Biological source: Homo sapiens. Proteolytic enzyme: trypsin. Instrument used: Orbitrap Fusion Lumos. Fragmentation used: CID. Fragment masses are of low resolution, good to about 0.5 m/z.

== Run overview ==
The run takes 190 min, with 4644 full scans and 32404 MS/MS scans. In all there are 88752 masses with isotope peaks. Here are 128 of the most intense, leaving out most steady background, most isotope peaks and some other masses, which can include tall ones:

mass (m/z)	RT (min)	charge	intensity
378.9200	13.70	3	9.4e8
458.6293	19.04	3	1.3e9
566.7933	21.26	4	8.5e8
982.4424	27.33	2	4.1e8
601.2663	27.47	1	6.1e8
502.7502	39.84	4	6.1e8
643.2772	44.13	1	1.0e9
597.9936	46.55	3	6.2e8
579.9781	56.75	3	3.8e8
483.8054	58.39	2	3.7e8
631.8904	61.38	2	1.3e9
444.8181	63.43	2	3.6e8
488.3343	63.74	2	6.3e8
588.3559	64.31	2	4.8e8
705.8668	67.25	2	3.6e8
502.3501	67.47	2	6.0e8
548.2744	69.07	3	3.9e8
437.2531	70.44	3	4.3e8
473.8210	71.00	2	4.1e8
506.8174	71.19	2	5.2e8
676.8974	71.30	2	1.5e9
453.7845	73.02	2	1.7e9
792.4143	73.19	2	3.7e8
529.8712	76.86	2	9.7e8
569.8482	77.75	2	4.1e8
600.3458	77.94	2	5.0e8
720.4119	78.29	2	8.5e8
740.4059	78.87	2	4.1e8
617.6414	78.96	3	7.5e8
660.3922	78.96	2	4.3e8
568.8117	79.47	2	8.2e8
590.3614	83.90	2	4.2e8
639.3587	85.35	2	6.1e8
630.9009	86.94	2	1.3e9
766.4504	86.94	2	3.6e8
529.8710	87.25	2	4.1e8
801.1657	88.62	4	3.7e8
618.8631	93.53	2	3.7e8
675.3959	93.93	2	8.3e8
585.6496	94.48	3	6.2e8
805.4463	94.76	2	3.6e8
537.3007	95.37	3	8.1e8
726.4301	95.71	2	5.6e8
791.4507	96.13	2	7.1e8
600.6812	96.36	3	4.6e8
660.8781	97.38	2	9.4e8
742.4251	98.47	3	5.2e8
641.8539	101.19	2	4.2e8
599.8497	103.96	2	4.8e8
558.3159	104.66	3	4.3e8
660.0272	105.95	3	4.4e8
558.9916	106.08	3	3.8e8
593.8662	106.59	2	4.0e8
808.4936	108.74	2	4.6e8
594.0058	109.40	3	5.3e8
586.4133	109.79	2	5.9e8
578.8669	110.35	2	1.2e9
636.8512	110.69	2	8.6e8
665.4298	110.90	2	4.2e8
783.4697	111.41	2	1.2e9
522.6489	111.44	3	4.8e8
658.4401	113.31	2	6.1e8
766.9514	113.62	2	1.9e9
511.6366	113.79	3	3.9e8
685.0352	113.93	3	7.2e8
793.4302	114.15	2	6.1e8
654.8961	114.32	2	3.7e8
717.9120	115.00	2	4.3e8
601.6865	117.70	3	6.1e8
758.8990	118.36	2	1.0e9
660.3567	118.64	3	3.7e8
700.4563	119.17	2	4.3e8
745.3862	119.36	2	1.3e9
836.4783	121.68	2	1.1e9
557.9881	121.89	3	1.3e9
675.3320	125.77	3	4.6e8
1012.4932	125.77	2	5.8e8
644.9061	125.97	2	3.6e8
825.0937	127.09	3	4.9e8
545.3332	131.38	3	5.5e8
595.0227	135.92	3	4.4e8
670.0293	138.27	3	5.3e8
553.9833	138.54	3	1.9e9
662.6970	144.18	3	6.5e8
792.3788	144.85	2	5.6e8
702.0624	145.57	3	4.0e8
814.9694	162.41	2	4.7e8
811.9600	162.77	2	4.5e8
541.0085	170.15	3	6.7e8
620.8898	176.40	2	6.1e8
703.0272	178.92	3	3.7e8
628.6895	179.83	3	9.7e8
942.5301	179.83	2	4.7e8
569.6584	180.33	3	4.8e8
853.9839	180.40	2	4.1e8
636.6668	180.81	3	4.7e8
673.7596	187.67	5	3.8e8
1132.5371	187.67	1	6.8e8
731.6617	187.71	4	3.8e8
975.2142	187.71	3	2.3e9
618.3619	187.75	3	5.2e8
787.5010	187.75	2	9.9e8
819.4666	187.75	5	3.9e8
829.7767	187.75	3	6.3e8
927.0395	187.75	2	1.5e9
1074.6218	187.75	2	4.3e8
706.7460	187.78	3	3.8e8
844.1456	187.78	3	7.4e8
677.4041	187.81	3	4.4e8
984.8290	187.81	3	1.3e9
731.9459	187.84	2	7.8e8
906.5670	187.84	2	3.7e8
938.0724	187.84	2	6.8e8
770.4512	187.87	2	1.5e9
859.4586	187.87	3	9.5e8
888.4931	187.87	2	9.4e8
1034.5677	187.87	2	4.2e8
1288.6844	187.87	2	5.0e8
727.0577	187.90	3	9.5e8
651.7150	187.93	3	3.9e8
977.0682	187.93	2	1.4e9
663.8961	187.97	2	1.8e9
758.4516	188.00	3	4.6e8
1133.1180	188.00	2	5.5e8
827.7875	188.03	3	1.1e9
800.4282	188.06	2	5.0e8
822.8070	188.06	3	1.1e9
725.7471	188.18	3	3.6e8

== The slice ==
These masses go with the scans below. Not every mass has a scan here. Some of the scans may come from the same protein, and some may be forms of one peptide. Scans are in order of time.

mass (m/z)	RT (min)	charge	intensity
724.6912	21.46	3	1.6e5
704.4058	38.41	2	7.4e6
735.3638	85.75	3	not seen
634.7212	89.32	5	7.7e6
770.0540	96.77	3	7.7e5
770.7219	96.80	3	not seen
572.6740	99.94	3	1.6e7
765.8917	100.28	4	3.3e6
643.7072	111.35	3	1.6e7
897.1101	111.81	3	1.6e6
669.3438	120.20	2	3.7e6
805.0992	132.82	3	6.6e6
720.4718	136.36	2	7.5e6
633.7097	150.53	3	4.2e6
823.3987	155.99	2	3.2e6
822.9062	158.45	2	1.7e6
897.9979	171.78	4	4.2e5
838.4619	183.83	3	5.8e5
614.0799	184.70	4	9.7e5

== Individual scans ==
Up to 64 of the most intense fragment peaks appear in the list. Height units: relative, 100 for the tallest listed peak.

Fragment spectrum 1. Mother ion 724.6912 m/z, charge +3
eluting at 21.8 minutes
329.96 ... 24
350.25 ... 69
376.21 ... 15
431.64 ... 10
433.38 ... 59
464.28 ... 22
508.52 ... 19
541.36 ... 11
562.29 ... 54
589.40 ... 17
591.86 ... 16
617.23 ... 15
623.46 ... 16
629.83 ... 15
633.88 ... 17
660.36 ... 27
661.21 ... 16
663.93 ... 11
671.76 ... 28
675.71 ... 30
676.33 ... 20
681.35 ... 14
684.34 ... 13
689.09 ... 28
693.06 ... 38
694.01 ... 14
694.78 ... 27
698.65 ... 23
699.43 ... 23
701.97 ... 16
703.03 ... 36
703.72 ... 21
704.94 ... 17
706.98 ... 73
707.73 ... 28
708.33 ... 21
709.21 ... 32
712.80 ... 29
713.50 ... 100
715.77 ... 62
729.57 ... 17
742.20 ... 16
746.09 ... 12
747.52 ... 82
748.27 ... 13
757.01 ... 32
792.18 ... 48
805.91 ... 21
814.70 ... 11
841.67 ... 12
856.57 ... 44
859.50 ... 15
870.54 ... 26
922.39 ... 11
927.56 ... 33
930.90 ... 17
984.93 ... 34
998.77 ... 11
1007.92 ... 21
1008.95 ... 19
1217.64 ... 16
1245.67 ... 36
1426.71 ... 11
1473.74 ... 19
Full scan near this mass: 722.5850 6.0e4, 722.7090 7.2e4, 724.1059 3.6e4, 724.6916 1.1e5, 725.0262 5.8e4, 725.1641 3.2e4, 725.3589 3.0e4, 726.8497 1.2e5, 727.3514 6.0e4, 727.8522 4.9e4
What it could be: {"(+229.16)-SNASASPPSGC(+57.02)PMHEGK(+229.16)": "confident"}
Protein: Holocytochrome c-type synthase (HCCS, P53701)
Peaks accounted for:
329.96 ... 24 "?"
350.25 ... 69 "y4++"
376.21 ... 15 "?"
431.64 ... 10 "?"
433.38 ... 59 "y2"
464.28 ... 22 "y6++"
508.52 ... 19 "?"
541.36 ... 11 "?"
562.29 ... 54 "y3"
589.40 ... 17 "b4"
591.86 ... 16 "?"
617.23 ... 15 "?"
623.46 ... 16 "b11++"
629.83 ... 15 "?"
633.88 ... 17 "?"
660.36 ... 27 "b5"
661.21 ... 16 "?"
663.93 ... 11 "?"
671.76 ... 28 "b12++"
675.71 ... 30 "?"
676.33 ... 20 "?"
681.35 ... 14 "?"
684.34 ... 13 "?"
689.09 ... 28 "?"
693.06 ... 38 "?"
694.01 ... 14 "?"
694.78 ... 27 "?"
698.65 ... 23 "?"
699.43 ... 23 "y4"
701.97 ... 16 "?"
703.03 ... 36 "?"
703.72 ... 21 "?"
704.94 ... 17 "?"
706.98 ... 73 "?"
707.73 ... 28 "?"
708.33 ... 21 "?"
709.21 ... 32 "?"
712.80 ... 29 "?"
713.50 ... 100 "y11++"
715.77 ... 62 "?"
729.57 ... 17 "?"
742.20 ... 16 "?"
746.09 ... 12 "?"
747.52 ... 82 "b6"
748.27 ... 13 "?"
757.01 ... 32 "y12++"
792.18 ... 48 "y13++"
805.91 ... 21 "b14++"
814.70 ... 11 "?"
841.67 ... 12 "?"
856.57 ... 44 "?"
859.50 ... 15 "?"
870.54 ... 26 "b15++"
922.39 ... 11 "?"
927.56 ... 33 "y6"
930.90 ... 17 "?"
984.93 ... 34 "?"
998.77 ... 11 "?"
1007.92 ... 21 "?"
1008.95 ... 19 "?"
1217.64 ... 16 "?"
1245.67 ... 36 "b11"
1426.71 ... 11 "?"
1473.74 ... 19 "b13"

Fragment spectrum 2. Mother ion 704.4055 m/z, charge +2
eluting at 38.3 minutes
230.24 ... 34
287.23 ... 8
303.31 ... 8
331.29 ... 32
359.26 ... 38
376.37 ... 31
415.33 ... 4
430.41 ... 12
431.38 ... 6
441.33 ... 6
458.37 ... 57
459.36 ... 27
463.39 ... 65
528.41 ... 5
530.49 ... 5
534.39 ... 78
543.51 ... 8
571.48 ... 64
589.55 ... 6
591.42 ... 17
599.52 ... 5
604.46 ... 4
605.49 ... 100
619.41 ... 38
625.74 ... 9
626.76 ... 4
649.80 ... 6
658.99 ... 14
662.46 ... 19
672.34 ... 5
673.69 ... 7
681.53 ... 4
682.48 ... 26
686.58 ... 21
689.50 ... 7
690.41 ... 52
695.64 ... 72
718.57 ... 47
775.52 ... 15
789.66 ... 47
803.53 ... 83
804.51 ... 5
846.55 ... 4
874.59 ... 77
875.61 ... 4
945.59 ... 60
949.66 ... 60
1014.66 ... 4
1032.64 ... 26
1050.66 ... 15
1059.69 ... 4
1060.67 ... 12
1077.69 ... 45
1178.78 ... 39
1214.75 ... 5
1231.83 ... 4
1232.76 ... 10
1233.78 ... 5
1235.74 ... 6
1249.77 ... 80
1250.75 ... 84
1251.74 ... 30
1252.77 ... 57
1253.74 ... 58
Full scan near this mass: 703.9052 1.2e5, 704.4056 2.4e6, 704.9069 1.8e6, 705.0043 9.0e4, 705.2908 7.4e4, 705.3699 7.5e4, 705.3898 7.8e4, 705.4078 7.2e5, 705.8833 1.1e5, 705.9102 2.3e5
What it could be: {"(+229.16)-TQC(+57.02)ALAASK(+229.16)": "confident"}
Protein: Vacuolar protein sorting-associated protein 35 (VPS35, Q96QK1)
Peaks accounted for:
230.24 ... 34 "?"
287.23 ... 8 "?"
303.31 ... 8 "?"
331.29 ... 32 "b1"
359.26 ... 38 "?"
376.37 ... 31 "y1"
415.33 ... 4 "?"
430.41 ... 12 "?"
431.38 ... 6 "?"
441.33 ... 6 "b2-H2O"
458.37 ... 57 "?"
459.36 ... 27 "b2"
463.39 ... 65 "y2"
528.41 ... 5 "?"
530.49 ... 5 "y8-H2O++"
534.39 ... 78 "y3"
543.51 ... 8 "?"
571.48 ... 64 "?"
589.55 ... 6 "?"
591.42 ... 17 "a3"
599.52 ... 5 "?"
604.46 ... 4 "?"
605.49 ... 100 "y4"
619.41 ... 38 "b3"
625.74 ... 9 "?"
626.76 ... 4 "?"
649.80 ... 6 "?"
658.99 ... 14 "?"
662.46 ... 19 "a4"
672.34 ... 5 "b4-H2O"
673.69 ... 7 "?"
681.53 ... 4 "?"
682.48 ... 26 "?"
686.58 ... 21 "?"
689.50 ... 7 "?"
690.41 ... 52 "b4"
695.64 ... 72 "prec-H2O++"
718.57 ... 47 "y5"
775.52 ... 15 "a5"
789.66 ... 47 "y6"
803.53 ... 83 "b5"
804.51 ... 5 "b5 isotope"
846.55 ... 4 "a6"
874.59 ... 77 "b6"
875.61 ... 4 "b6 isotope"
945.59 ... 60 "b7"
949.66 ... 60 "y7"
1014.66 ... 4 "b8-H2O"
1032.64 ... 26 "b8"
1050.66 ... 15 "?"
1059.69 ... 4 "y8-H2O"
1060.67 ... 12 "y8-NH3"
1077.69 ... 45 "y8"
1178.78 ... 39 "?"
1214.75 ... 5 "?"
1231.83 ... 4 "?"
1232.76 ... 10 "?"
1233.78 ... 5 "?"
1235.74 ... 6 "?"
1249.77 ... 80 "?"
1250.75 ... 84 "?"
1251.74 ... 30 "?"
1252.77 ... 57 "?"
1253.74 ... 58 "?"

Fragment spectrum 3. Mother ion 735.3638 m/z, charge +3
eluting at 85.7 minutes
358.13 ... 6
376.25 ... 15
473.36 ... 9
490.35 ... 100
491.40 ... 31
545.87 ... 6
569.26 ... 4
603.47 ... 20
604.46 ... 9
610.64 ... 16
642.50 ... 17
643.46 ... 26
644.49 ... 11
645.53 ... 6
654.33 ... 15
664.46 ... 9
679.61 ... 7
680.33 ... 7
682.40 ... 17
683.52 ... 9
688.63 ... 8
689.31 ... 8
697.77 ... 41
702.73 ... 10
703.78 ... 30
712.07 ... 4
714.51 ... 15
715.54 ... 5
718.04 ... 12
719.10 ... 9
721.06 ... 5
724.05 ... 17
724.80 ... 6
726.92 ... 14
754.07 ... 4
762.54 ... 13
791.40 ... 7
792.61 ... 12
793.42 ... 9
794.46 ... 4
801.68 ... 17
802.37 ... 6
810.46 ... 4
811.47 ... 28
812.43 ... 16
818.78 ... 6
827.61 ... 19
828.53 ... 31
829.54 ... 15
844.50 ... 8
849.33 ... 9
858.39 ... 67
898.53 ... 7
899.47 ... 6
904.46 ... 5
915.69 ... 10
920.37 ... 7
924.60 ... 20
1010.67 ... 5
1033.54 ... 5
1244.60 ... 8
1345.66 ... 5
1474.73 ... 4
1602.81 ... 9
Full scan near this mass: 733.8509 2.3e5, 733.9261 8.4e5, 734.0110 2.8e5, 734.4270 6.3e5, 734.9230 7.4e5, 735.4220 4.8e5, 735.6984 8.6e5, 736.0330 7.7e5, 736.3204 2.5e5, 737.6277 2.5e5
What it could be: {"EDLPNLESSEETEQINK(+229.16)": "confident"}
Protein: Vacuolar protein sorting-associated protein 35 (VPS35, Q96QK1)
Peaks accounted for:
358.13 ... 6 "b3"
376.25 ... 15 "y1"
473.36 ... 9 "y2-NH3"
490.35 ... 100 "y2"
491.40 ... 31 "y2 isotope"
545.87 ... 6 "y7++"
569.26 ... 4 "b5"
603.47 ... 20 "y3"
604.46 ... 9 "y3 isotope"
610.64 ... 16 "y8++"
642.50 ... 17 "?"
643.46 ... 26 "?"
644.49 ... 11 "?"
645.53 ... 6 "?"
654.33 ... 15 "y9++ or a6"
664.46 ... 9 "?"
679.61 ... 7 "?"
680.33 ... 7 "?"
682.40 ... 17 "b6"
683.52 ... 9 "b6 isotope"
688.63 ... 8 "y10-H2O++"
689.31 ... 8 "?"
697.77 ... 41 "y10++"
702.73 ... 10 "?"
703.78 ... 30 "?"
712.07 ... 4 "?"
714.51 ... 15 "y4-NH3"
715.54 ... 5 "y4-NH3 isotope"
718.04 ... 12 "?"
719.10 ... 9 "?"
721.06 ... 5 "?"
724.05 ... 17 "?"
724.80 ... 6 "?"
726.92 ... 14 "?"
754.07 ... 4 "?"
762.54 ... 13 "?"
791.40 ... 7 "?"
792.61 ... 12 "b14-H2O++"
793.42 ... 9 "?"
794.46 ... 4 "?"
801.68 ... 17 "b14++"
802.37 ... 6 "?"
810.46 ... 4 "?"
811.47 ... 28 "b7"
812.43 ... 16 "b7 isotope"
818.78 ... 6 "y12++"
827.61 ... 19 "?"
828.53 ... 31 "?"
829.54 ... 15 "?"
844.50 ... 8 "?"
849.33 ... 9 "?"
858.39 ... 67 "?"
898.53 ... 7 "b8"
899.47 ... 6 "?"
904.46 ... 5 "?"
915.69 ... 10 "?"
920.37 ... 7 "?"
924.60 ... 20 "?"
1010.67 ... 5 "?"
1033.54 ... 5 "?"
1244.60 ... 8 "?"
1345.66 ... 5 "?"
1474.73 ... 4 "?"
1602.81 ... 9 "?"

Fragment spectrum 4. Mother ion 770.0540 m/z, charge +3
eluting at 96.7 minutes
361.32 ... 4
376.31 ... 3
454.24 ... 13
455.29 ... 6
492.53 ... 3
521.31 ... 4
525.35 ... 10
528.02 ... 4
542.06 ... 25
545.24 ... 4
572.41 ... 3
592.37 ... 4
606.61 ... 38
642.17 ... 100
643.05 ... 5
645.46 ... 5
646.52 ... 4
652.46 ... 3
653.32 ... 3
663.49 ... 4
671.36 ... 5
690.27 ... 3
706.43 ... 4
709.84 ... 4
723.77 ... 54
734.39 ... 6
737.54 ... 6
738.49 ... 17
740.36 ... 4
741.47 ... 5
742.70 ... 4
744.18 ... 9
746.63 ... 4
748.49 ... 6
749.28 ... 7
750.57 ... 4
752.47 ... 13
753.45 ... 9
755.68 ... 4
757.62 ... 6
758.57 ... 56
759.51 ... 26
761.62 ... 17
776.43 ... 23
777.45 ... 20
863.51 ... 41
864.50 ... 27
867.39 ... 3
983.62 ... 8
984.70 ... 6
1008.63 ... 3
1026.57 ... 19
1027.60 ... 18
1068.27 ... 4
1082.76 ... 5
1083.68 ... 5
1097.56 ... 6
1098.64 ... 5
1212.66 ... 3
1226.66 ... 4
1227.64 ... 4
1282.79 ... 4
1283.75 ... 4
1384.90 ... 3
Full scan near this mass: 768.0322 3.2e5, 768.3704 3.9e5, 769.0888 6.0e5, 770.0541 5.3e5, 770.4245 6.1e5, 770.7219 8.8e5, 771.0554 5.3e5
What it could be: {"(+229.16)-SAQELPQVEAYSPSAC(+57.02)SVR": "confident"}
Protein: Nuclear factor of activated T-cells, cytoplasmic 4 (NFATC4, Q14934)
Peaks accounted for:
361.32 ... 4 "y3"
376.31 ... 3 "?"
454.24 ... 13 "?"
455.29 ... 6 "?"
492.53 ... 3 "?"
521.31 ... 4 "y4"
525.35 ... 10 "?"
528.02 ... 4 "?"
542.06 ... 25 "b8++"
545.24 ... 4 "?"
572.41 ... 3 "?"
592.37 ... 4 "y5"
606.61 ... 38 "b9++"
642.17 ... 100 "b10++"
643.05 ... 5 "?"
645.46 ... 5 "b4"
646.52 ... 4 "?"
652.46 ... 3 "?"
653.32 ... 3 "?"
663.49 ... 4 "y12++"
671.36 ... 5 "?"
690.27 ... 3 "?"
706.43 ... 4 "?"
709.84 ... 4 "?"
723.77 ... 54 "b11++"
734.39 ... 6 "?"
737.54 ... 6 "?"
738.49 ... 17 "?"
740.36 ... 4 "?"
741.47 ... 5 "b5-NH3"
742.70 ... 4 "?"
744.18 ... 9 "?"
746.63 ... 4 "?"
748.49 ... 6 "?"
749.28 ... 7 "?"
750.57 ... 4 "?"
752.47 ... 13 "?"
753.45 ... 9 "?"
755.68 ... 4 "?"
757.62 ... 6 "?"
758.57 ... 56 "b5"
759.51 ... 26 "b5 isotope"
761.62 ... 17 "?"
776.43 ... 23 "y7"
777.45 ... 20 "?"
863.51 ... 41 "y8"
864.50 ... 27 "y8 isotope"
867.39 ... 3 "?"
983.62 ... 8 "b7"
984.70 ... 6 "b7 isotope"
1008.63 ... 3 "?"
1026.57 ... 19 "y9"
1027.60 ... 18 "?"
1068.27 ... 4 "?"
1082.76 ... 5 "b8"
1083.68 ... 5 "?"
1097.56 ... 6 "y10"
1098.64 ... 5 "y10 isotope"
1212.66 ... 3 "?"
1226.66 ... 4 "y11"
1227.64 ... 4 "?"
1282.79 ... 4 "b10"
1283.75 ... 4 "b10 isotope"
1384.90 ... 3 "?"

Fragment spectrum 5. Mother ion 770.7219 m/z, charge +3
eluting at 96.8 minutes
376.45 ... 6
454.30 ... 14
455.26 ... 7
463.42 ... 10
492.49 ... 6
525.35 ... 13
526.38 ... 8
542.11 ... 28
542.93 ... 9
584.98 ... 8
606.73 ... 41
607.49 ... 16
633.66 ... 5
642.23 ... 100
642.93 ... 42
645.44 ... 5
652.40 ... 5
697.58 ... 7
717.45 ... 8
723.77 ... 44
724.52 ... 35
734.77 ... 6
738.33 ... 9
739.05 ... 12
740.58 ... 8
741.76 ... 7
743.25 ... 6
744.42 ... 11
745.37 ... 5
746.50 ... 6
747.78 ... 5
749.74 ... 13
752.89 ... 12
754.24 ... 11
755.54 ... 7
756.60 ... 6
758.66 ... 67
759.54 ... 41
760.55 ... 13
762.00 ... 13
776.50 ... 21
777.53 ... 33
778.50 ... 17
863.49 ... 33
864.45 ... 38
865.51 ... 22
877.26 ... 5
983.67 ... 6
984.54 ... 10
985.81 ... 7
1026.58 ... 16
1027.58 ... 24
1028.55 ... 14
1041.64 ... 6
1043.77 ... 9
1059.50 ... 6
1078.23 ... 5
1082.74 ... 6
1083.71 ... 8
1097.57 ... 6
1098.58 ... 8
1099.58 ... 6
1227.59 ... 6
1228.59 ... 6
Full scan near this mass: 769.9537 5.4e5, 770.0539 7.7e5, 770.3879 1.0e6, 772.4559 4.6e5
What it could be: {"(+229.16)-SAQELPQVEAYSPSAC(+57.02)SVR selected as M+2": "probable"}
Protein: Nuclear factor of activated T-cells, cytoplasmic 4 (NFATC4, Q14934)
Peaks accounted for:
376.45 ... 6 "?"
454.30 ... 14 "?"
455.26 ... 7 "?"
463.42 ... 10 "?"
492.49 ... 6 "?"
525.35 ... 13 "?"
526.38 ... 8 "?"
542.11 ... 28 "b8++"
542.93 ... 9 "?"
584.98 ... 8 "?"
606.73 ... 41 "b9++"
607.49 ... 16 "?"
633.66 ... 5 "?"
642.23 ... 100 "b10++"
642.93 ... 42 "?"
645.44 ... 5 "b4"
652.40 ... 5 "?"
697.58 ... 7 "?"
717.45 ... 8 "?"
723.77 ... 44 "b11++"
724.52 ... 35 "?"
734.77 ... 6 "?"
738.33 ... 9 "?"
739.05 ... 12 "?"
740.58 ... 8 "b5-H2O"
741.76 ... 7 "?"
743.25 ... 6 "?"
744.42 ... 11 "?"
745.37 ... 5 "?"
746.50 ... 6 "?"
747.78 ... 5 "?"
749.74 ... 13 "?"
752.89 ... 12 "?"
754.24 ... 11 "?"
755.54 ... 7 "?"
756.60 ... 6 "?"
758.66 ... 67 "b5"
759.54 ... 41 "b5 isotope"
760.55 ... 13 "?"
762.00 ... 13 "?"
776.50 ... 21 "y7"
777.53 ... 33 "?"
778.50 ... 17 "?"
863.49 ... 33 "y8"
864.45 ... 38 "?"
865.51 ... 22 "?"
877.26 ... 5 "?"
983.67 ... 6 "b7"
984.54 ... 10 "?"
985.81 ... 7 "?"
1026.58 ... 16 "y9"
1027.58 ... 24 "?"
1028.55 ... 14 "?"
1041.64 ... 6 "?"
1043.77 ... 9 "?"
1059.50 ... 6 "?"
1078.23 ... 5 "?"
1082.74 ... 6 "b8"
1083.71 ... 8 "?"
1097.57 ... 6 "y10"
1098.58 ... 8 "?"
1099.58 ... 6 "?"
1227.59 ... 6 "?"
1228.59 ... 6 "?"

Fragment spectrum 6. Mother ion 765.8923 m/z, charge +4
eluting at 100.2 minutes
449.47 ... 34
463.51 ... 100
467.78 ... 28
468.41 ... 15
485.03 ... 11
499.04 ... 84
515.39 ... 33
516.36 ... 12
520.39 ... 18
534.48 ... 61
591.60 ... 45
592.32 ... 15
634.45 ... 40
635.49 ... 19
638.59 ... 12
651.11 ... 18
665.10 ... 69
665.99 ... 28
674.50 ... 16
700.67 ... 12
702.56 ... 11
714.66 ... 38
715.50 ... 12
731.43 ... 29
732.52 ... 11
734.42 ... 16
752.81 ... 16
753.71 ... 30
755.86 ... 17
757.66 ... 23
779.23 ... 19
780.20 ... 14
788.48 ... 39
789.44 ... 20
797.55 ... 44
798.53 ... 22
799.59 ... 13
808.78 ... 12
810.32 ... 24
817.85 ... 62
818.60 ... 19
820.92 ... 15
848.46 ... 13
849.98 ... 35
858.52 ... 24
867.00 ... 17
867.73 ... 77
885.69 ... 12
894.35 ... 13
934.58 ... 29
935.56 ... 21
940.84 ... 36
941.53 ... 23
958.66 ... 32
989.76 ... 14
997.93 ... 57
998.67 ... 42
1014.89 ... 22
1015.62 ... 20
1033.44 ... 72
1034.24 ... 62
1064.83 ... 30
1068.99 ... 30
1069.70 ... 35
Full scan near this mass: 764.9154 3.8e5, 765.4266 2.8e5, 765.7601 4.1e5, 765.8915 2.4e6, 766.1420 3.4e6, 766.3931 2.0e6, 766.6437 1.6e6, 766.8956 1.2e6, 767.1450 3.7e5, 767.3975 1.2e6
What it could be: {"(+229.16)-GIDSEGHAANFVETEQIVHYNGSK(+229.16)": "confident"}
Protein: Phosphatidylinositol-3-phosphatase SAC1 (SACM1L, Q9NTJ5)
Peaks accounted for:
449.47 ... 34 "?"
463.51 ... 100 "y2 or b7++"
467.78 ... 28 "y6++"
468.41 ... 15 "?"
485.03 ... 11 "?"
499.04 ... 84 "b8++"
515.39 ... 33 "b3"
516.36 ... 12 "b3 isotope"
520.39 ... 18 "y3"
534.48 ... 61 "b9++"
591.60 ... 45 "b10++"
592.32 ... 15 "?"
634.45 ... 40 "y4"
635.49 ... 19 "y4 isotope"
638.59 ... 12 "?"
651.11 ... 18 "?"
665.10 ... 69 "b11++"
665.99 ... 28 "?"
674.50 ... 16 "?"
700.67 ... 12 "?"
702.56 ... 11 "y10++"
714.66 ... 38 "b12++"
715.50 ... 12 "?"
731.43 ... 29 "b5"
732.52 ... 11 "b5 isotope"
734.42 ... 16 "?"
752.81 ... 16 "?"
753.71 ... 30 "?"
755.86 ... 17 "?"
757.66 ... 23 "?"
779.23 ... 19 "b13++"
780.20 ... 14 "?"
788.48 ... 39 "b6"
789.44 ... 20 "b6 isotope"
797.55 ... 44 "y5"
798.53 ... 22 "y5 isotope"
799.59 ... 13 "?"
808.78 ... 12 "?"
810.32 ... 24 "?"
817.85 ... 62 "y12++"
818.60 ... 19 "?"
820.92 ... 15 "?"
848.46 ... 13 "?"
849.98 ... 35 "?"
858.52 ... 24 "?"
867.00 ... 17 "y13++ or b22+++"
867.73 ... 77 "?"
885.69 ... 12 "?"
894.35 ... 13 "?"
934.58 ... 29 "y6"
935.56 ... 21 "y6 isotope"
940.84 ... 36 "y14++"
941.53 ... 23 "?"
958.66 ... 32 "?"
989.76 ... 14 "?"
997.93 ... 57 "y15++"
998.67 ... 42 "?"
1014.89 ... 22 "b17++"
1015.62 ... 20 "y7-H2O"
1033.44 ... 72 "y16++ or y7"
1034.24 ... 62 "?"
1064.83 ... 30 "?"
1068.99 ... 30 "y17++"
1069.70 ... 35 "?"

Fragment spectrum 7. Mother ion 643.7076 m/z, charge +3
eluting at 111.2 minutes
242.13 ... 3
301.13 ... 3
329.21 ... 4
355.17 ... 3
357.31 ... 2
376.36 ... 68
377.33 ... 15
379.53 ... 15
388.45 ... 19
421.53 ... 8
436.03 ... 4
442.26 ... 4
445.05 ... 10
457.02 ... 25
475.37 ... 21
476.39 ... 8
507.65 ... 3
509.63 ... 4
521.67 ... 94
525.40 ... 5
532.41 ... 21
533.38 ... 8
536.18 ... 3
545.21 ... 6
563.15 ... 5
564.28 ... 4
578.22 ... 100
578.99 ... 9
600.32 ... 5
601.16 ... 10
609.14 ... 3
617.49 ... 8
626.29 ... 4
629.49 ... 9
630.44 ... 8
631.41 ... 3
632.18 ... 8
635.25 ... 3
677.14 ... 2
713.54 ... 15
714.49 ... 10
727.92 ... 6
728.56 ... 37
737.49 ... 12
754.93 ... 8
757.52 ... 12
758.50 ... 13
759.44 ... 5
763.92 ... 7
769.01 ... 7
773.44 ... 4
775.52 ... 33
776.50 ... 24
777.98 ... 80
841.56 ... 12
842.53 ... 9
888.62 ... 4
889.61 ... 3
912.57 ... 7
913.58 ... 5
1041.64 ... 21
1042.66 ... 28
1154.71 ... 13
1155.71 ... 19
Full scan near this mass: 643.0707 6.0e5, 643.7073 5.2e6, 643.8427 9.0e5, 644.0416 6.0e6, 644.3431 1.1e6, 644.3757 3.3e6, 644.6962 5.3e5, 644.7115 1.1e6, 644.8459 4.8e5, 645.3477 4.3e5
What it could be: {"(+229.16)-QELIQAEIQN(+0.98)GVK(+229.16)": "confident"}
Protein: Aminoacyl tRNA synthase complex-interacting multifunctional protein 1 (AIMP1, Q12904)
Peaks accounted for:
242.13 ... 3 "?"
301.13 ... 3 "?"
329.21 ... 4 "?"
355.17 ... 3 "?"
357.31 ... 2 "?"
376.36 ... 68 "y1"
377.33 ... 15 "y1 isotope"
379.53 ... 15 "?"
388.45 ... 19 "y5++"
421.53 ... 8 "b5++"
436.03 ... 4 "?"
442.26 ... 4 "?"
445.05 ... 10 "y6++"
457.02 ... 25 "b6++"
475.37 ... 21 "y2"
476.39 ... 8 "y2 isotope"
507.65 ... 3 "?"
509.63 ... 4 "y7++"
521.67 ... 94 "b7++"
525.40 ... 5 "?"
532.41 ... 21 "y3"
533.38 ... 8 "y3 isotope"
536.18 ... 3 "?"
545.21 ... 6 "?"
563.15 ... 5 "?"
564.28 ... 4 "?"
578.22 ... 100 "b8++"
578.99 ... 9 "?"
600.32 ... 5 "b3"
601.16 ... 10 "?"
609.14 ... 3 "y9++"
617.49 ... 8 "?"
626.29 ... 4 "?"
629.49 ... 9 "y4-H2O"
630.44 ... 8 "?"
631.41 ... 3 "?"
632.18 ... 8 "?"
635.25 ... 3 "?"
677.14 ... 2 "?"
713.54 ... 15 "b4"
714.49 ... 10 "?"
727.92 ... 6 "b11++"
728.56 ... 37 "?"
737.49 ... 12 "?"
754.93 ... 8 "?"
757.52 ... 12 "y5-H2O"
758.50 ... 13 "y5-NH3"
759.44 ... 5 "y5-NH3 isotope"
763.92 ... 7 "?"
769.01 ... 7 "?"
773.44 ... 4 "?"
775.52 ... 33 "y5"
776.50 ... 24 "?"
777.98 ... 80 "?"
841.56 ... 12 "b5"
842.53 ... 9 "?"
888.62 ... 4 "y6"
889.61 ... 3 "?"
912.57 ... 7 "b6"
913.58 ... 5 "b6 isotope"
1041.64 ... 21 "b7"
1042.66 ... 28 "?"
1154.71 ... 13 "b8"
1155.71 ... 19 "?"

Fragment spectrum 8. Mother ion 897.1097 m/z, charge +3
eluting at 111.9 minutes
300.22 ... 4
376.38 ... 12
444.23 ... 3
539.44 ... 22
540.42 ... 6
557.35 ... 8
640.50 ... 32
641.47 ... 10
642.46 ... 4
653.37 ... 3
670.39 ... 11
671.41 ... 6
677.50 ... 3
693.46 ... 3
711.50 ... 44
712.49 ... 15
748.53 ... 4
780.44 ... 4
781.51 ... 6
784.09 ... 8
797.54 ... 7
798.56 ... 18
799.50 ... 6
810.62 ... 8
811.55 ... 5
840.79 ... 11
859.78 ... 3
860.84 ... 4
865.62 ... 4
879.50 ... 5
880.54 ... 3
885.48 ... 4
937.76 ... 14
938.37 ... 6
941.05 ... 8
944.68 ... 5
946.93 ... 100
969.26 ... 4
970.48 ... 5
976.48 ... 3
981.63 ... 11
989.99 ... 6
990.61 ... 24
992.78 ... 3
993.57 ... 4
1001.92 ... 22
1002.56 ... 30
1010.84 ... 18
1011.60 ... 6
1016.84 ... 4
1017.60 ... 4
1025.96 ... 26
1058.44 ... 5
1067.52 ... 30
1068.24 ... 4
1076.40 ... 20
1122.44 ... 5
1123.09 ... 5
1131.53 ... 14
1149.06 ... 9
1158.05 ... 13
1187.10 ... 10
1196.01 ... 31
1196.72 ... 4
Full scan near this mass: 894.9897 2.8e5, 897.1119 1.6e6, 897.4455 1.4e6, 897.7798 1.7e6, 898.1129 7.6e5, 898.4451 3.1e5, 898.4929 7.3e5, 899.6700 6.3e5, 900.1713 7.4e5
What it could be: {"IWEQIQPDLHTNDEC(+57.02)VATYK(+229.16)": "confident"}
Protein: Aminoacyl tRNA synthase complex-interacting multifunctional protein 1 (AIMP1, Q12904)
Peaks accounted for:
300.22 ... 4 "b2"
376.38 ... 12 "y1"
444.23 ... 3 "?"
539.44 ... 22 "y2"
540.42 ... 6 "?"
557.35 ... 8 "b4"
640.50 ... 32 "y3"
641.47 ... 10 "y3 isotope"
642.46 ... 4 "?"
653.37 ... 3 "?"
670.39 ... 11 "b5"
671.41 ... 6 "b5 isotope"
677.50 ... 3 "?"
693.46 ... 3 "y4-H2O"
711.50 ... 44 "y4"
712.49 ... 15 "y4 isotope"
748.53 ... 4 "?"
780.44 ... 4 "b6-H2O"
781.51 ... 6 "b6-NH3"
784.09 ... 8 "y11++"
797.54 ... 7 "?"
798.56 ... 18 "b6"
799.50 ... 6 "b6 isotope"
810.62 ... 8 "y5"
811.55 ... 5 "y5 isotope"
840.79 ... 11 "y12++"
859.78 ... 3 "?"
860.84 ... 4 "?"
865.62 ... 4 "?"
879.50 ... 5 "?"
880.54 ... 3 "?"
885.48 ... 4 "?"
937.76 ... 14 "y14-H2O++"
938.37 ... 6 "?"
941.05 ... 8 "?"
944.68 ... 5 "?"
946.93 ... 100 "y14++"
969.26 ... 4 "?"
970.48 ... 5 "?"
976.48 ... 3 "?"
981.63 ... 11 "?"
989.99 ... 6 "b16++"
990.61 ... 24 "?"
992.78 ... 3 "?"
993.57 ... 4 "b8-NH3"
1001.92 ... 22 "?"
1002.56 ... 30 "?"
1010.84 ... 18 "y15++"
1011.60 ... 6 "?"
1016.84 ... 4 "?"
1017.60 ... 4 "?"
1025.96 ... 26 "b17++"
1058.44 ... 5 "?"
1067.52 ... 30 "?"
1068.24 ... 4 "?"
1076.40 ... 20 "b18++"
1122.44 ... 5 "?"
1123.09 ... 5 "?"
1131.53 ... 14 "y17++"
1149.06 ... 9 "?"
1158.05 ... 13 "?"
1187.10 ... 10 "?"
1196.01 ... 31 "y18++"
1196.72 ... 4 "y8-H2O"

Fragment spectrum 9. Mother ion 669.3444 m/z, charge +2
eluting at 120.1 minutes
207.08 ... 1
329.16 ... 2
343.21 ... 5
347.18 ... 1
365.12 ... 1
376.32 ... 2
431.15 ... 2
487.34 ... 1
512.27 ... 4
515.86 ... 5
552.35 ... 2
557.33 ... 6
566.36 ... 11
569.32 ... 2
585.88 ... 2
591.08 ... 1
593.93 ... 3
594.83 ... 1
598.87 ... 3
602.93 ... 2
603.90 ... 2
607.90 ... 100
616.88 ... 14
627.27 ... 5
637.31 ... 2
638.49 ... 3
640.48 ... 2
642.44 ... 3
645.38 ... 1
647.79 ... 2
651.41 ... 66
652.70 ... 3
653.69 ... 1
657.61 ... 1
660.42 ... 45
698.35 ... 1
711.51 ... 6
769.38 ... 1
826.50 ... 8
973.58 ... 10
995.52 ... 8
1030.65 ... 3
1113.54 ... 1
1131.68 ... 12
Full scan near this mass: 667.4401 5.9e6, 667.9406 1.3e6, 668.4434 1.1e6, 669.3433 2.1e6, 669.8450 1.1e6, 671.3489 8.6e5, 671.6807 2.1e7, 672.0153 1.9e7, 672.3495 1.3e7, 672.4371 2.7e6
What it could be: {"(+229.16)-LPEAADFGTTS": "confident"}
Protein: G-rich sequence factor 1 (GRSF1, Q12849)
Peaks accounted for:
207.08 ... 1 "?"
329.16 ... 2 "?"
343.21 ... 5 "b1"
347.18 ... 1 "?"
365.12 ... 1 "?"
376.32 ... 2 "?"
431.15 ... 2 "?"
487.34 ... 1 "?"
512.27 ... 4 "y5"
515.86 ... 5 "?"
552.35 ... 2 "b3-NH3"
557.33 ... 6 "?"
566.36 ... 11 "?"
569.32 ... 2 "?"
585.88 ... 2 "?"
591.08 ... 1 "?"
593.93 ... 3 "?"
594.83 ... 1 "?"
598.87 ... 3 "?"
602.93 ... 2 "?"
603.90 ... 2 "?"
607.90 ... 100 "?"
616.88 ... 14 "?"
627.27 ... 5 "y6"
637.31 ... 2 "?"
638.49 ... 3 "?"
640.48 ... 2 "b4"
642.44 ... 3 "?"
645.38 ... 1 "?"
647.79 ... 2 "?"
651.41 ... 66 "?"
652.70 ... 3 "?"
653.69 ... 1 "?"
657.61 ... 1 "?"
660.42 ... 45 "prec-H2O++"
698.35 ... 1 "?"
711.51 ... 6 "b5"
769.38 ... 1 "?"
826.50 ... 8 "b6"
973.58 ... 10 "b7"
995.52 ... 8 "y10"
1030.65 ... 3 "b8"
1113.54 ... 1 "?"
1131.68 ... 12 "b9"

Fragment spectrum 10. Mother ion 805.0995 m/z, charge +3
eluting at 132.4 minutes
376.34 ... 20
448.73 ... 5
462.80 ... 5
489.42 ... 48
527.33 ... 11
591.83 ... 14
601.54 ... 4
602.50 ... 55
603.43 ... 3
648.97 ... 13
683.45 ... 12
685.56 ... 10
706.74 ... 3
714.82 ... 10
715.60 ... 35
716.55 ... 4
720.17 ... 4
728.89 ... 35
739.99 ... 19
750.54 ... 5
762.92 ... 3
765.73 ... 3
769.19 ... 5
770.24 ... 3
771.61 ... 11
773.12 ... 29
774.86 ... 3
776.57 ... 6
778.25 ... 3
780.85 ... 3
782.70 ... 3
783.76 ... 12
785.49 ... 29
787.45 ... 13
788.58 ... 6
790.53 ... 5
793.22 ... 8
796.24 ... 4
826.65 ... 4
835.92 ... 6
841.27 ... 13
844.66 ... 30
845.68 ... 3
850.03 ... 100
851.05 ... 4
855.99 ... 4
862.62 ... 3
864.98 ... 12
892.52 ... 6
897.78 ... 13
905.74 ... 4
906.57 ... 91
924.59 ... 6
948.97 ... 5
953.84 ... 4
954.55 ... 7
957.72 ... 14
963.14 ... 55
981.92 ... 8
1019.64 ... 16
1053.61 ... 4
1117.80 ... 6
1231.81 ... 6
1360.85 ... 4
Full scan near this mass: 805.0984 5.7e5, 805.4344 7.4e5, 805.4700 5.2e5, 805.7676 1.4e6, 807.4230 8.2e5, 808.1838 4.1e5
What it could be: {"(+229.16)-QSLNDHEENC(+57.02)LEIIIK(+229.16)": "confident"}
Protein: Peptide-N(4)-(N-acetyl-beta-glucosaminyl)asparagine amidase (NGLY1, Q96IV0)
Peaks accounted for:
376.34 ... 20 "y1"
448.73 ... 5 "?"
462.80 ... 5 "b6++"
489.42 ... 48 "y2"
527.33 ... 11 "b7++"
591.83 ... 14 "b8++"
601.54 ... 4 "?"
602.50 ... 55 "y3"
603.43 ... 3 "y3 isotope"
648.97 ... 13 "b9++"
683.45 ... 12 "?"
685.56 ... 10 "?"
706.74 ... 3 "?"
714.82 ... 10 "?"
715.60 ... 35 "y4"
716.55 ... 4 "y4 isotope"
720.17 ... 4 "?"
728.89 ... 35 "b10++"
739.99 ... 19 "?"
750.54 ... 5 "?"
762.92 ... 3 "?"
765.73 ... 3 "?"
769.19 ... 5 "?"
770.24 ... 3 "?"
771.61 ... 11 "?"
773.12 ... 29 "?"
774.86 ... 3 "?"
776.57 ... 6 "?"
778.25 ... 3 "?"
780.85 ... 3 "?"
782.70 ... 3 "?"
783.76 ... 12 "?"
785.49 ... 29 "b11++"
787.45 ... 13 "b5"
788.58 ... 6 "b5 isotope"
790.53 ... 5 "?"
793.22 ... 8 "?"
796.24 ... 4 "?"
826.65 ... 4 "y5-H2O"
835.92 ... 6 "?"
841.27 ... 13 "b12-H2O++ or b12-NH3++"
844.66 ... 30 "y5"
845.68 ... 3 "y5 isotope"
850.03 ... 100 "b12++"
851.05 ... 4 "?"
855.99 ... 4 "?"
862.62 ... 3 "?"
864.98 ... 12 "?"
892.52 ... 6 "?"
897.78 ... 13 "b13-H2O++ or b13-NH3++"
905.74 ... 4 "?"
906.57 ... 91 "b13++"
924.59 ... 6 "b6"
948.97 ... 5 "?"
953.84 ... 4 "?"
954.55 ... 7 "?"
957.72 ... 14 "y6"
963.14 ... 55 "b14++"
981.92 ... 8 "?"
1019.64 ... 16 "b15++ or y15-H2O++"
1053.61 ... 4 "b7"
1117.80 ... 6 "y7"
1231.81 ... 6 "y8"
1360.85 ... 4 "y9"

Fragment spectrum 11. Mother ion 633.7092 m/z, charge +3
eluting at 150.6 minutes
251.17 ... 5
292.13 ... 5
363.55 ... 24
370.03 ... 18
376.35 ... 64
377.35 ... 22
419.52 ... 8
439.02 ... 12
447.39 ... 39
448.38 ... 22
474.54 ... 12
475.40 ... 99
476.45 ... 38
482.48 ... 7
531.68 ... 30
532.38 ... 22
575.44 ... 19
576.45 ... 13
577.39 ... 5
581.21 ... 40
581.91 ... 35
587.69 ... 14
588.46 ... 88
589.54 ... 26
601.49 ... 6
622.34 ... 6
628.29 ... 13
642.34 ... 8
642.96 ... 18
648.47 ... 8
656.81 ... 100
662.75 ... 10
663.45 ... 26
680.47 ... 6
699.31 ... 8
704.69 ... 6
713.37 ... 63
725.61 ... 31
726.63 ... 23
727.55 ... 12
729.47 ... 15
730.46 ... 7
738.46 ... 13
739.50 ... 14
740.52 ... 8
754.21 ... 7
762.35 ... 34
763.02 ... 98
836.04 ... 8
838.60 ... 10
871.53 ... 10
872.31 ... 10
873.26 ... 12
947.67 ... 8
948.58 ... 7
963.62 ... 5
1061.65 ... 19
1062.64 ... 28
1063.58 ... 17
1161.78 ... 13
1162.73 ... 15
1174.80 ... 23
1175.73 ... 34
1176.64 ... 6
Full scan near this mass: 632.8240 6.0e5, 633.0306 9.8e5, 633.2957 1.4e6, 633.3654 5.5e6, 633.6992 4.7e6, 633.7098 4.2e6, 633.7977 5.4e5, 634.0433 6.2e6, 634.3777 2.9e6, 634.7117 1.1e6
What it could be: {"(+229.16)-IEEQFANLHIVK(+229.16)": "confident"}
Protein: WD repeat-containing protein 89 (WDR89, Q96FK6)
Peaks accounted for:
251.17 ... 5 "?"
292.13 ... 5 "?"
363.55 ... 24 "y4++"
370.03 ... 18 "?"
376.35 ... 64 "y1"
377.35 ... 22 "y1 isotope"
419.52 ... 8 "?"
439.02 ... 12 "?"
447.39 ... 39 "?"
448.38 ... 22 "?"
474.54 ... 12 "b6++"
475.40 ... 99 "y2"
476.45 ... 38 "y2 isotope"
482.48 ... 7 "?"
531.68 ... 30 "b7++"
532.38 ... 22 "?"
575.44 ... 19 "?"
576.45 ... 13 "?"
577.39 ... 5 "?"
581.21 ... 40 "?"
581.91 ... 35 "?"
587.69 ... 14 "?"
588.46 ... 88 "y3"
589.54 ... 26 "y3 isotope"
601.49 ... 6 "b3"
622.34 ... 6 "?"
628.29 ... 13 "?"
642.34 ... 8 "?"
642.96 ... 18 "?"
648.47 ... 8 "?"
656.81 ... 100 "b9++"
662.75 ... 10 "?"
663.45 ... 26 "?"
680.47 ... 6 "?"
699.31 ... 8 "?"
704.69 ... 6 "?"
713.37 ... 63 "b10++"
725.61 ... 31 "y4"
726.63 ... 23 "?"
727.55 ... 12 "?"
729.47 ... 15 "b4"
730.46 ... 7 "b4 isotope"
738.46 ... 13 "?"
739.50 ... 14 "?"
740.52 ... 8 "?"
754.21 ... 7 "?"
762.35 ... 34 "b11++"
763.02 ... 98 "?"
836.04 ... 8 "?"
838.60 ... 10 "y5"
871.53 ... 10 "?"
872.31 ... 10 "?"
873.26 ... 12 "?"
947.67 ... 8 "b6"
948.58 ... 7 "?"
963.62 ... 5 "?"
1061.65 ... 19 "b7"
1062.64 ... 28 "?"
1063.58 ... 17 "?"
1161.78 ... 13 "?"
1162.73 ... 15 "?"
1174.80 ... 23 "b8"
1175.73 ... 34 "?"
1176.64 ... 6 "?"

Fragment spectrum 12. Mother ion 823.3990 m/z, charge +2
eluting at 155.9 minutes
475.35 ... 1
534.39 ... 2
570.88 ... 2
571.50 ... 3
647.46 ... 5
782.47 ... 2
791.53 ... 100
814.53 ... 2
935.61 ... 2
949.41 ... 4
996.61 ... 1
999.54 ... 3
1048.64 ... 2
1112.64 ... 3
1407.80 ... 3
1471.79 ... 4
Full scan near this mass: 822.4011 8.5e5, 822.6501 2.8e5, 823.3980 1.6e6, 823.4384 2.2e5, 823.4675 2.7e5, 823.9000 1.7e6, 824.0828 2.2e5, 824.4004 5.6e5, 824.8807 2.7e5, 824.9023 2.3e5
What it could be: {"(+229.16)-SWM(+15.99)GYELPFDR": "probable"}
Protein: Holocytochrome c-type synthase (HCCS, P53701)
Peaks accounted for:
475.35 ... 1 "a2"
534.39 ... 2 "y4"
570.88 ... 2 "?"
571.50 ... 3 "?"
647.46 ... 5 "y5"
782.47 ... 2 "?"
791.53 ... 100 "?"
814.53 ... 2 "prec-H2O++"
935.61 ... 2 "?"
949.41 ... 4 "?"
996.61 ... 1 "y8"
999.54 ... 3 "b6"
1048.64 ... 2 "?"
1112.64 ... 3 "b7"
1407.80 ... 3 "?"
1471.79 ... 4 "b10"

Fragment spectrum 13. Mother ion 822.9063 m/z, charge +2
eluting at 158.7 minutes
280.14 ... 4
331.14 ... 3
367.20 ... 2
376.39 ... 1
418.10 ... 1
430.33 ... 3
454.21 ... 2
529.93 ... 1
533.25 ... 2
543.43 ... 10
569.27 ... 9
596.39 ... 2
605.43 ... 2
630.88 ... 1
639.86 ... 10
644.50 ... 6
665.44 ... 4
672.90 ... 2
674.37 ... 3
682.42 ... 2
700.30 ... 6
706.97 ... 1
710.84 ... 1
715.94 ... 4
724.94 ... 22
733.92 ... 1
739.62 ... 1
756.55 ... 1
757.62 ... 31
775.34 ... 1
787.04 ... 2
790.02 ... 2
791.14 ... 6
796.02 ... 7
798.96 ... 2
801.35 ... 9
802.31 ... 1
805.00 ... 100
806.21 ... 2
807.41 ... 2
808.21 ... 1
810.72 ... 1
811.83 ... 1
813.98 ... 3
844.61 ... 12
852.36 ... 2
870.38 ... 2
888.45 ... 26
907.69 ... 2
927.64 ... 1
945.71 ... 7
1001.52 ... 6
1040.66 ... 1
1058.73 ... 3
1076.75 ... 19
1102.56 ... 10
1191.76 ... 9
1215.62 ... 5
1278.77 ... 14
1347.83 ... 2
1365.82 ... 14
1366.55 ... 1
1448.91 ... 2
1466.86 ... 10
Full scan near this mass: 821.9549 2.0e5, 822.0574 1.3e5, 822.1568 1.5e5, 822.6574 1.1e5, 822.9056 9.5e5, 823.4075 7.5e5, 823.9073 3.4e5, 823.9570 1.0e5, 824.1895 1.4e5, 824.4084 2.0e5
What it could be: {"(+229.16)-SILTLSTMDSSTC(+57.02)": "confident"}
Protein: Phospholipid-transporting ATPase IF (ATP11B, Q9Y2G3)
Peaks accounted for:
280.14 ... 4 "y2"
331.14 ... 3 "?"
367.20 ... 2 "y3"
376.39 ... 1 "?"
418.10 ... 1 "?"
430.33 ... 3 "b2"
454.21 ... 2 "y4"
529.93 ... 1 "?"
533.25 ... 2 "?"
543.43 ... 10 "b3"
569.27 ... 9 "y5"
596.39 ... 2 "?"
605.43 ... 2 "?"
630.88 ... 1 "?"
639.86 ... 10 "?"
644.50 ... 6 "b4"
665.44 ... 4 "?"
672.90 ... 2 "?"
674.37 ... 3 "?"
682.42 ... 2 "?"
700.30 ... 6 "y6"
706.97 ... 1 "?"
710.84 ... 1 "?"
715.94 ... 4 "?"
724.94 ... 22 "?"
733.92 ... 1 "?"
739.62 ... 1 "?"
756.55 ... 1 "?"
757.62 ... 31 "b5"
775.34 ... 1 "?"
787.04 ... 2 "?"
790.02 ... 2 "?"
791.14 ... 6 "?"
796.02 ... 7 "?"
798.96 ... 2 "?"
801.35 ... 9 "y7"
802.31 ... 1 "y7 isotope"
805.00 ... 100 "?"
806.21 ... 2 "?"
807.41 ... 2 "?"
808.21 ... 1 "?"
810.72 ... 1 "?"
811.83 ... 1 "?"
813.98 ... 3 "prec-H2O++"
844.61 ... 12 "b6"
852.36 ... 2 "?"
870.38 ... 2 "?"
888.45 ... 26 "y8"
907.69 ... 2 "?"
927.64 ... 1 "?"
945.71 ... 7 "b7"
1001.52 ... 6 "y9"
1040.66 ... 1 "?"
1058.73 ... 3 "b8-H2O"
1076.75 ... 19 "b8"
1102.56 ... 10 "y10"
1191.76 ... 9 "b9"
1215.62 ... 5 "y11"
1278.77 ... 14 "b10"
1347.83 ... 2 "b11-H2O"
1365.82 ... 14 "b11"
1366.55 ... 1 "?"
1448.91 ... 2 "b12-H2O"
1466.86 ... 10 "b12"

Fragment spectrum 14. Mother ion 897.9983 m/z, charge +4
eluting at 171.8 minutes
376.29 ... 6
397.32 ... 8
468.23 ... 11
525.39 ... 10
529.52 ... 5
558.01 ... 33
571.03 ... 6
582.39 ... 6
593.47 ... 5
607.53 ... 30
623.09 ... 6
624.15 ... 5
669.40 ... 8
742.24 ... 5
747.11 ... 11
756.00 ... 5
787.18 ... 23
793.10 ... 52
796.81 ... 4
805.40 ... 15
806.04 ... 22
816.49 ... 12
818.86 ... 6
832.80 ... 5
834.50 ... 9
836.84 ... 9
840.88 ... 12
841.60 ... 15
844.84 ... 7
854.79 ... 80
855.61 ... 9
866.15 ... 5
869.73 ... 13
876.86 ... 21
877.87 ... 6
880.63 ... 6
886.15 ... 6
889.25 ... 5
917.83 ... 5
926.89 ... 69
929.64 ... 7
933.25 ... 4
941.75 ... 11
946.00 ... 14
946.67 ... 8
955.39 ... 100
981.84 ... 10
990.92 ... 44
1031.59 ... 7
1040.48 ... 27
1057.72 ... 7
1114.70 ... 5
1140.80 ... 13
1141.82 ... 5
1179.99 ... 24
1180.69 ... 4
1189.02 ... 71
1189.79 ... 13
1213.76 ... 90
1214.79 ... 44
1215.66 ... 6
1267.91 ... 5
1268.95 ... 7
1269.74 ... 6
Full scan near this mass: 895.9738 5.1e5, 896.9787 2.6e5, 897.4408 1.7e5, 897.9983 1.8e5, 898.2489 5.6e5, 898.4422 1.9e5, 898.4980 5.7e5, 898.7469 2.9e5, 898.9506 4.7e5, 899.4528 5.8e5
What it could be: {"(+229.16)-LAEDSALQGVPSLVAGGSPQTLQPVSSSHVAK(+229.16)": "probable"}
Protein: CLOCK-interacting pacemaker (CIPC, Q9C0C6)
Peaks accounted for:
376.29 ... 6 "y1"
397.32 ... 8 "?"
468.23 ... 11 "?"
525.39 ... 10 "b3-H2O"
529.52 ... 5 "?"
558.01 ... 33 "b9++"
571.03 ... 6 "y9++"
582.39 ... 6 "?"
593.47 ... 5 "?"
607.53 ... 30 "b10++"
623.09 ... 6 "?"
624.15 ... 5 "?"
669.40 ... 8 "?"
742.24 ... 5 "y12++"
747.11 ... 11 "?"
756.00 ... 5 "?"
787.18 ... 23 "?"
793.10 ... 52 "y22+++"
796.81 ... 4 "?"
805.40 ... 15 "?"
806.04 ... 22 "?"
816.49 ... 12 "b6"
818.86 ... 6 "?"
832.80 ... 5 "?"
834.50 ... 9 "?"
836.84 ... 9 "?"
840.88 ... 12 "?"
841.60 ... 15 "?"
844.84 ... 7 "?"
854.79 ... 80 "y14++"
855.61 ... 9 "?"
866.15 ... 5 "?"
869.73 ... 13 "b16++"
876.86 ... 21 "?"
877.87 ... 6 "?"
880.63 ... 6 "?"
886.15 ... 6 "?"
889.25 ... 5 "?"
917.83 ... 5 "?"
926.89 ... 69 "y16++"
929.64 ... 7 "b7"
933.25 ... 4 "?"
941.75 ... 11 "b18++"
946.00 ... 14 "?"
946.67 ... 8 "?"
955.39 ... 100 "y17++"
981.84 ... 10 "?"
990.92 ... 44 "y18++"
1031.59 ... 7 "?"
1040.48 ... 27 "y19++ or b8-NH3"
1057.72 ... 7 "b8"
1114.70 ... 5 "b9"
1140.80 ... 13 "y9"
1141.82 ... 5 "y9 isotope"
1179.99 ... 24 "?"
1180.69 ... 4 "?"
1189.02 ... 71 "y22++"
1189.79 ... 13 "?"
1213.76 ... 90 "b10"
1214.79 ... 44 "b10 isotope"
1215.66 ... 6 "?"
1267.91 ... 5 "?"
1268.95 ... 7 "y10"
1269.74 ... 6 "?"

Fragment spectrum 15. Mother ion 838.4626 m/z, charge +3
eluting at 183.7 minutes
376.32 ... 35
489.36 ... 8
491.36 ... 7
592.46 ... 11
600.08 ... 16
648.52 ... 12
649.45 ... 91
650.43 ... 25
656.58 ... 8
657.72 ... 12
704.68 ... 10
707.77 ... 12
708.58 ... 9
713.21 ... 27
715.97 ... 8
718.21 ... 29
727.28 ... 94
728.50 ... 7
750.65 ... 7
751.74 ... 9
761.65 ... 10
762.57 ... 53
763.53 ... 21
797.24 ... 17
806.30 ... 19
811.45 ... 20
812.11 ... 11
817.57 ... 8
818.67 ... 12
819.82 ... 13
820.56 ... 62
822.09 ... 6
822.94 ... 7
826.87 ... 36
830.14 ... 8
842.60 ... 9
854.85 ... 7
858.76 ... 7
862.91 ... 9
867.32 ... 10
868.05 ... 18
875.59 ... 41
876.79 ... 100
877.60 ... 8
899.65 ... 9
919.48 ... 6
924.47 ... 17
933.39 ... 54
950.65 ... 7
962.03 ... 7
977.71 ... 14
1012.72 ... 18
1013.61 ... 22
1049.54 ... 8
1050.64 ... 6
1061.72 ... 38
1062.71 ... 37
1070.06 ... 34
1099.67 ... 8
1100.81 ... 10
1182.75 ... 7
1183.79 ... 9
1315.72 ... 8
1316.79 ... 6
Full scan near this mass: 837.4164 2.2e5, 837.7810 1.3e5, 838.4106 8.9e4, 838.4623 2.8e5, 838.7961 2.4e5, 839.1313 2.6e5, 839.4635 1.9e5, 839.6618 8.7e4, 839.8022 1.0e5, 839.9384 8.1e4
What it could be: {"(+229.16)-ILAEADGLSTN(+0.98)HWLIGTDK(+229.16)": "probable"}
Protein: N-acetyl-D-glucosamine kinase (NAGK, Q9UJ70)
Peaks accounted for:
376.32 ... 35 "y1"
489.36 ... 8 "?"
491.36 ... 7 "y2"
592.46 ... 11 "y3"
600.08 ... 16 "y8++"
648.52 ... 12 "y9-H2O++"
649.45 ... 91 "y4"
650.43 ... 25 "y4 isotope"
656.58 ... 8 "b4"
657.72 ... 12 "?"
704.68 ... 10 "?"
707.77 ... 12 "?"
708.58 ... 9 "?"
713.21 ... 27 "?"
715.97 ... 8 "?"
718.21 ... 29 "?"
727.28 ... 94 "b12++"
728.50 ... 7 "?"
750.65 ... 7 "?"
751.74 ... 9 "y11++"
761.65 ... 10 "?"
762.57 ... 53 "y5"
763.53 ... 21 "y5 isotope"
797.24 ... 17 "?"
806.30 ... 19 "?"
811.45 ... 20 "?"
812.11 ... 11 "?"
817.57 ... 8 "?"
818.67 ... 12 "?"
819.82 ... 13 "?"
820.56 ... 62 "?"
822.09 ... 6 "?"
822.94 ... 7 "?"
826.87 ... 36 "?"
830.14 ... 8 "?"
842.60 ... 9 "b6"
854.85 ... 7 "?"
858.76 ... 7 "?"
862.91 ... 9 "?"
867.32 ... 10 "?"
868.05 ... 18 "?"
875.59 ... 41 "y6"
876.79 ... 100 "b14++"
877.60 ... 8 "?"
899.65 ... 9 "b7"
919.48 ... 6 "?"
924.47 ... 17 "?"
933.39 ... 54 "b15++"
950.65 ... 7 "?"
962.03 ... 7 "?"
977.71 ... 14 "?"
1012.72 ... 18 "b8"
1013.61 ... 22 "?"
1049.54 ... 8 "?"
1050.64 ... 6 "?"
1061.72 ... 38 "y7"
1062.71 ... 37 "?"
1070.06 ... 34 "?"
1099.67 ... 8 "b9"
1100.81 ... 10 "?"
1182.75 ... 7 "b10-H2O"
1183.79 ... 9 "?"
1315.72 ... 8 "b11"
1316.79 ... 6 "b11 isotope"

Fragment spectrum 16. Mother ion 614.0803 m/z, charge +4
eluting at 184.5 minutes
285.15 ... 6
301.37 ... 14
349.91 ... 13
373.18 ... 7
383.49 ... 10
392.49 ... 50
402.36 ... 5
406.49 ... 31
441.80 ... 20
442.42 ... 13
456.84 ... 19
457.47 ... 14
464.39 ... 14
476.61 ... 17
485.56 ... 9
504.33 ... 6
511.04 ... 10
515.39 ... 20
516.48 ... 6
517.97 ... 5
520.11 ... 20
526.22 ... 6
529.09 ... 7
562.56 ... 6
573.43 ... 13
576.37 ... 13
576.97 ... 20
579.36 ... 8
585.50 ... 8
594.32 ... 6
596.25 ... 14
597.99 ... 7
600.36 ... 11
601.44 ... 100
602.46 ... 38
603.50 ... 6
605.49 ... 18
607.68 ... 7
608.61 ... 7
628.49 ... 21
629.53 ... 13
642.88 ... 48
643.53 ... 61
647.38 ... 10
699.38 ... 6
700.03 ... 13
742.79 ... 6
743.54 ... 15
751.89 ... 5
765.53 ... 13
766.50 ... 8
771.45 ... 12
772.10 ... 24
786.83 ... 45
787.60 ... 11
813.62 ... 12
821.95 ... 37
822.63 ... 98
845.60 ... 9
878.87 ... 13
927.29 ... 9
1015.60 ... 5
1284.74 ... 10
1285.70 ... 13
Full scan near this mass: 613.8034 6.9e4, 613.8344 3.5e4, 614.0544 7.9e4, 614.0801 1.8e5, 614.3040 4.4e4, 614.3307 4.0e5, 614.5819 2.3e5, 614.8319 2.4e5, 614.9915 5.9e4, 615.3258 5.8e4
What it could be: {"(+229.16)-SFHPLASSLPC(+57.02)DFHLLNLR": "confident"}
Protein: Alpha-mannosidase 2x (MAN2A2, P49641)
Peaks accounted for:
285.15 ... 6 "?"
301.37 ... 14 "b3++"
349.91 ... 13 "b4++"
373.18 ... 7 "?"
383.49 ... 10 "y6++"
392.49 ... 50 "?"
402.36 ... 5 "y3"
406.49 ... 31 "b5++"
441.80 ... 20 "b6++"
442.42 ... 13 "?"
456.84 ... 19 "y7++"
457.47 ... 14 "?"
464.39 ... 14 "b2"
476.61 ... 17 "?"
485.56 ... 9 "b7++"
504.33 ... 6 "?"
511.04 ... 10 "?"
515.39 ... 20 "y4"
516.48 ... 6 "y4 isotope"
517.97 ... 5 "?"
520.11 ... 20 "?"
526.22 ... 6 "?"
529.09 ... 7 "b8++"
562.56 ... 6 "?"
573.43 ... 13 "a3"
576.37 ... 13 "b9-H2O++"
576.97 ... 20 "?"
579.36 ... 8 "?"
585.50 ... 8 "b9++ or y9-H2O++"
594.32 ... 6 "y9++"
596.25 ... 14 "?"
597.99 ... 7 "?"
600.36 ... 11 "?"
601.44 ... 100 "b3"
602.46 ... 38 "b3 isotope"
603.50 ... 6 "?"
605.49 ... 18 "?"
607.68 ... 7 "?"
608.61 ... 7 "?"
628.49 ... 21 "y5"
629.53 ... 13 "?"
642.88 ... 48 "y10++"
643.53 ... 61 "?"
647.38 ... 10 "b15+++"
699.38 ... 6 "y11++"
700.03 ... 13 "?"
742.79 ... 6 "?"
743.54 ... 15 "?"
751.89 ... 5 "?"
765.53 ... 13 "y6"
766.50 ... 8 "y6 isotope"
771.45 ... 12 "b12++"
772.10 ... 24 "?"
786.83 ... 45 "y13++"
787.60 ... 11 "?"
813.62 ... 12 "?"
821.95 ... 37 "y14++"
822.63 ... 98 "?"
845.60 ... 9 "?"
878.87 ... 13 "y15++"
927.29 ... 9 "y16++"
1015.60 ... 5 "?"
1284.74 ... 10 "y10"
1285.70 ... 13 "?"

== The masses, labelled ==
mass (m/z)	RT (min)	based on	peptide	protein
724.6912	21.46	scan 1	(+229.16)-SNASASPPSGC(+57.02)PMHEGK(+229.16)	HCCS
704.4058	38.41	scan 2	(+229.16)-TQC(+57.02)ALAASK(+229.16)	VPS35
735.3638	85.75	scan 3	EDLPNLESSEETEQINK(+229.16)	VPS35
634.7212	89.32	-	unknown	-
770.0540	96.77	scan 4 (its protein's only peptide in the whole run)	(+229.16)-SAQELPQVEAYSPSAC(+57.02)SVR	NFATC4 (rests on one peptide)
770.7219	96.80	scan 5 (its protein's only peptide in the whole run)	(+229.16)-SAQELPQVEAYSPSAC(+57.02)SVR selected as M+2	NFATC4 (rests on one peptide)
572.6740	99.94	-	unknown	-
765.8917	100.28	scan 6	(+229.16)-GIDSEGHAANFVETEQIVHYNGSK(+229.16)	SACM1L
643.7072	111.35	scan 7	(+229.16)-QELIQAEIQN(+0.98)GVK(+229.16)	AIMP1
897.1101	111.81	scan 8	IWEQIQPDLHTNDEC(+57.02)VATYK(+229.16)	AIMP1
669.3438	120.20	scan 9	(+229.16)-LPEAADFGTTS	GRSF1
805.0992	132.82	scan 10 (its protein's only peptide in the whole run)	(+229.16)-QSLNDHEENC(+57.02)LEIIIK(+229.16)	NGLY1 (rests on one peptide)
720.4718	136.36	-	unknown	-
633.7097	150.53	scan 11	(+229.16)-IEEQFANLHIVK(+229.16)	WDR89
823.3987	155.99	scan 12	(+229.16)-SWM(+15.99)GYELPFDR	HCCS
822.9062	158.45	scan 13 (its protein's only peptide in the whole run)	(+229.16)-SILTLSTMDSSTC(+57.02)	ATP11B (rests on one peptide)
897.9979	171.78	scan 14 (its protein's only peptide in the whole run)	(+229.16)-LAEDSALQGVPSLVAGGSPQTLQPVSSSHVAK(+229.16)	CIPC (rests on one peptide)
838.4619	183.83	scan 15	(+229.16)-ILAEADGLSTN(+0.98)HWLIGTDK(+229.16)	NAGK
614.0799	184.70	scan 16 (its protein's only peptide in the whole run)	(+229.16)-SFHPLASSLPC(+57.02)DFHLLNLR	MAN2A2 (rests on one peptide)

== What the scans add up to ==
- Scans 1 and 12: 2 peptides of Holocytochrome c-type synthase (HCCS, P53701). These scans cover residues 15-31 and 200-210 of its 268 residues.
- Scans 2 and 3: 2 peptides of Vacuolar protein sorting-associated protein 35 (VPS35, Q96QK1). These scans cover residues 651-659 and 752-768 of its 796 residues.
- Scans 7 and 8: 2 peptides of Aminoacyl tRNA synthase complex-interacting multifunctional protein 1 (AIMP1, Q12904). These scans cover residues 64-76 and 270-289 of its 312 residues.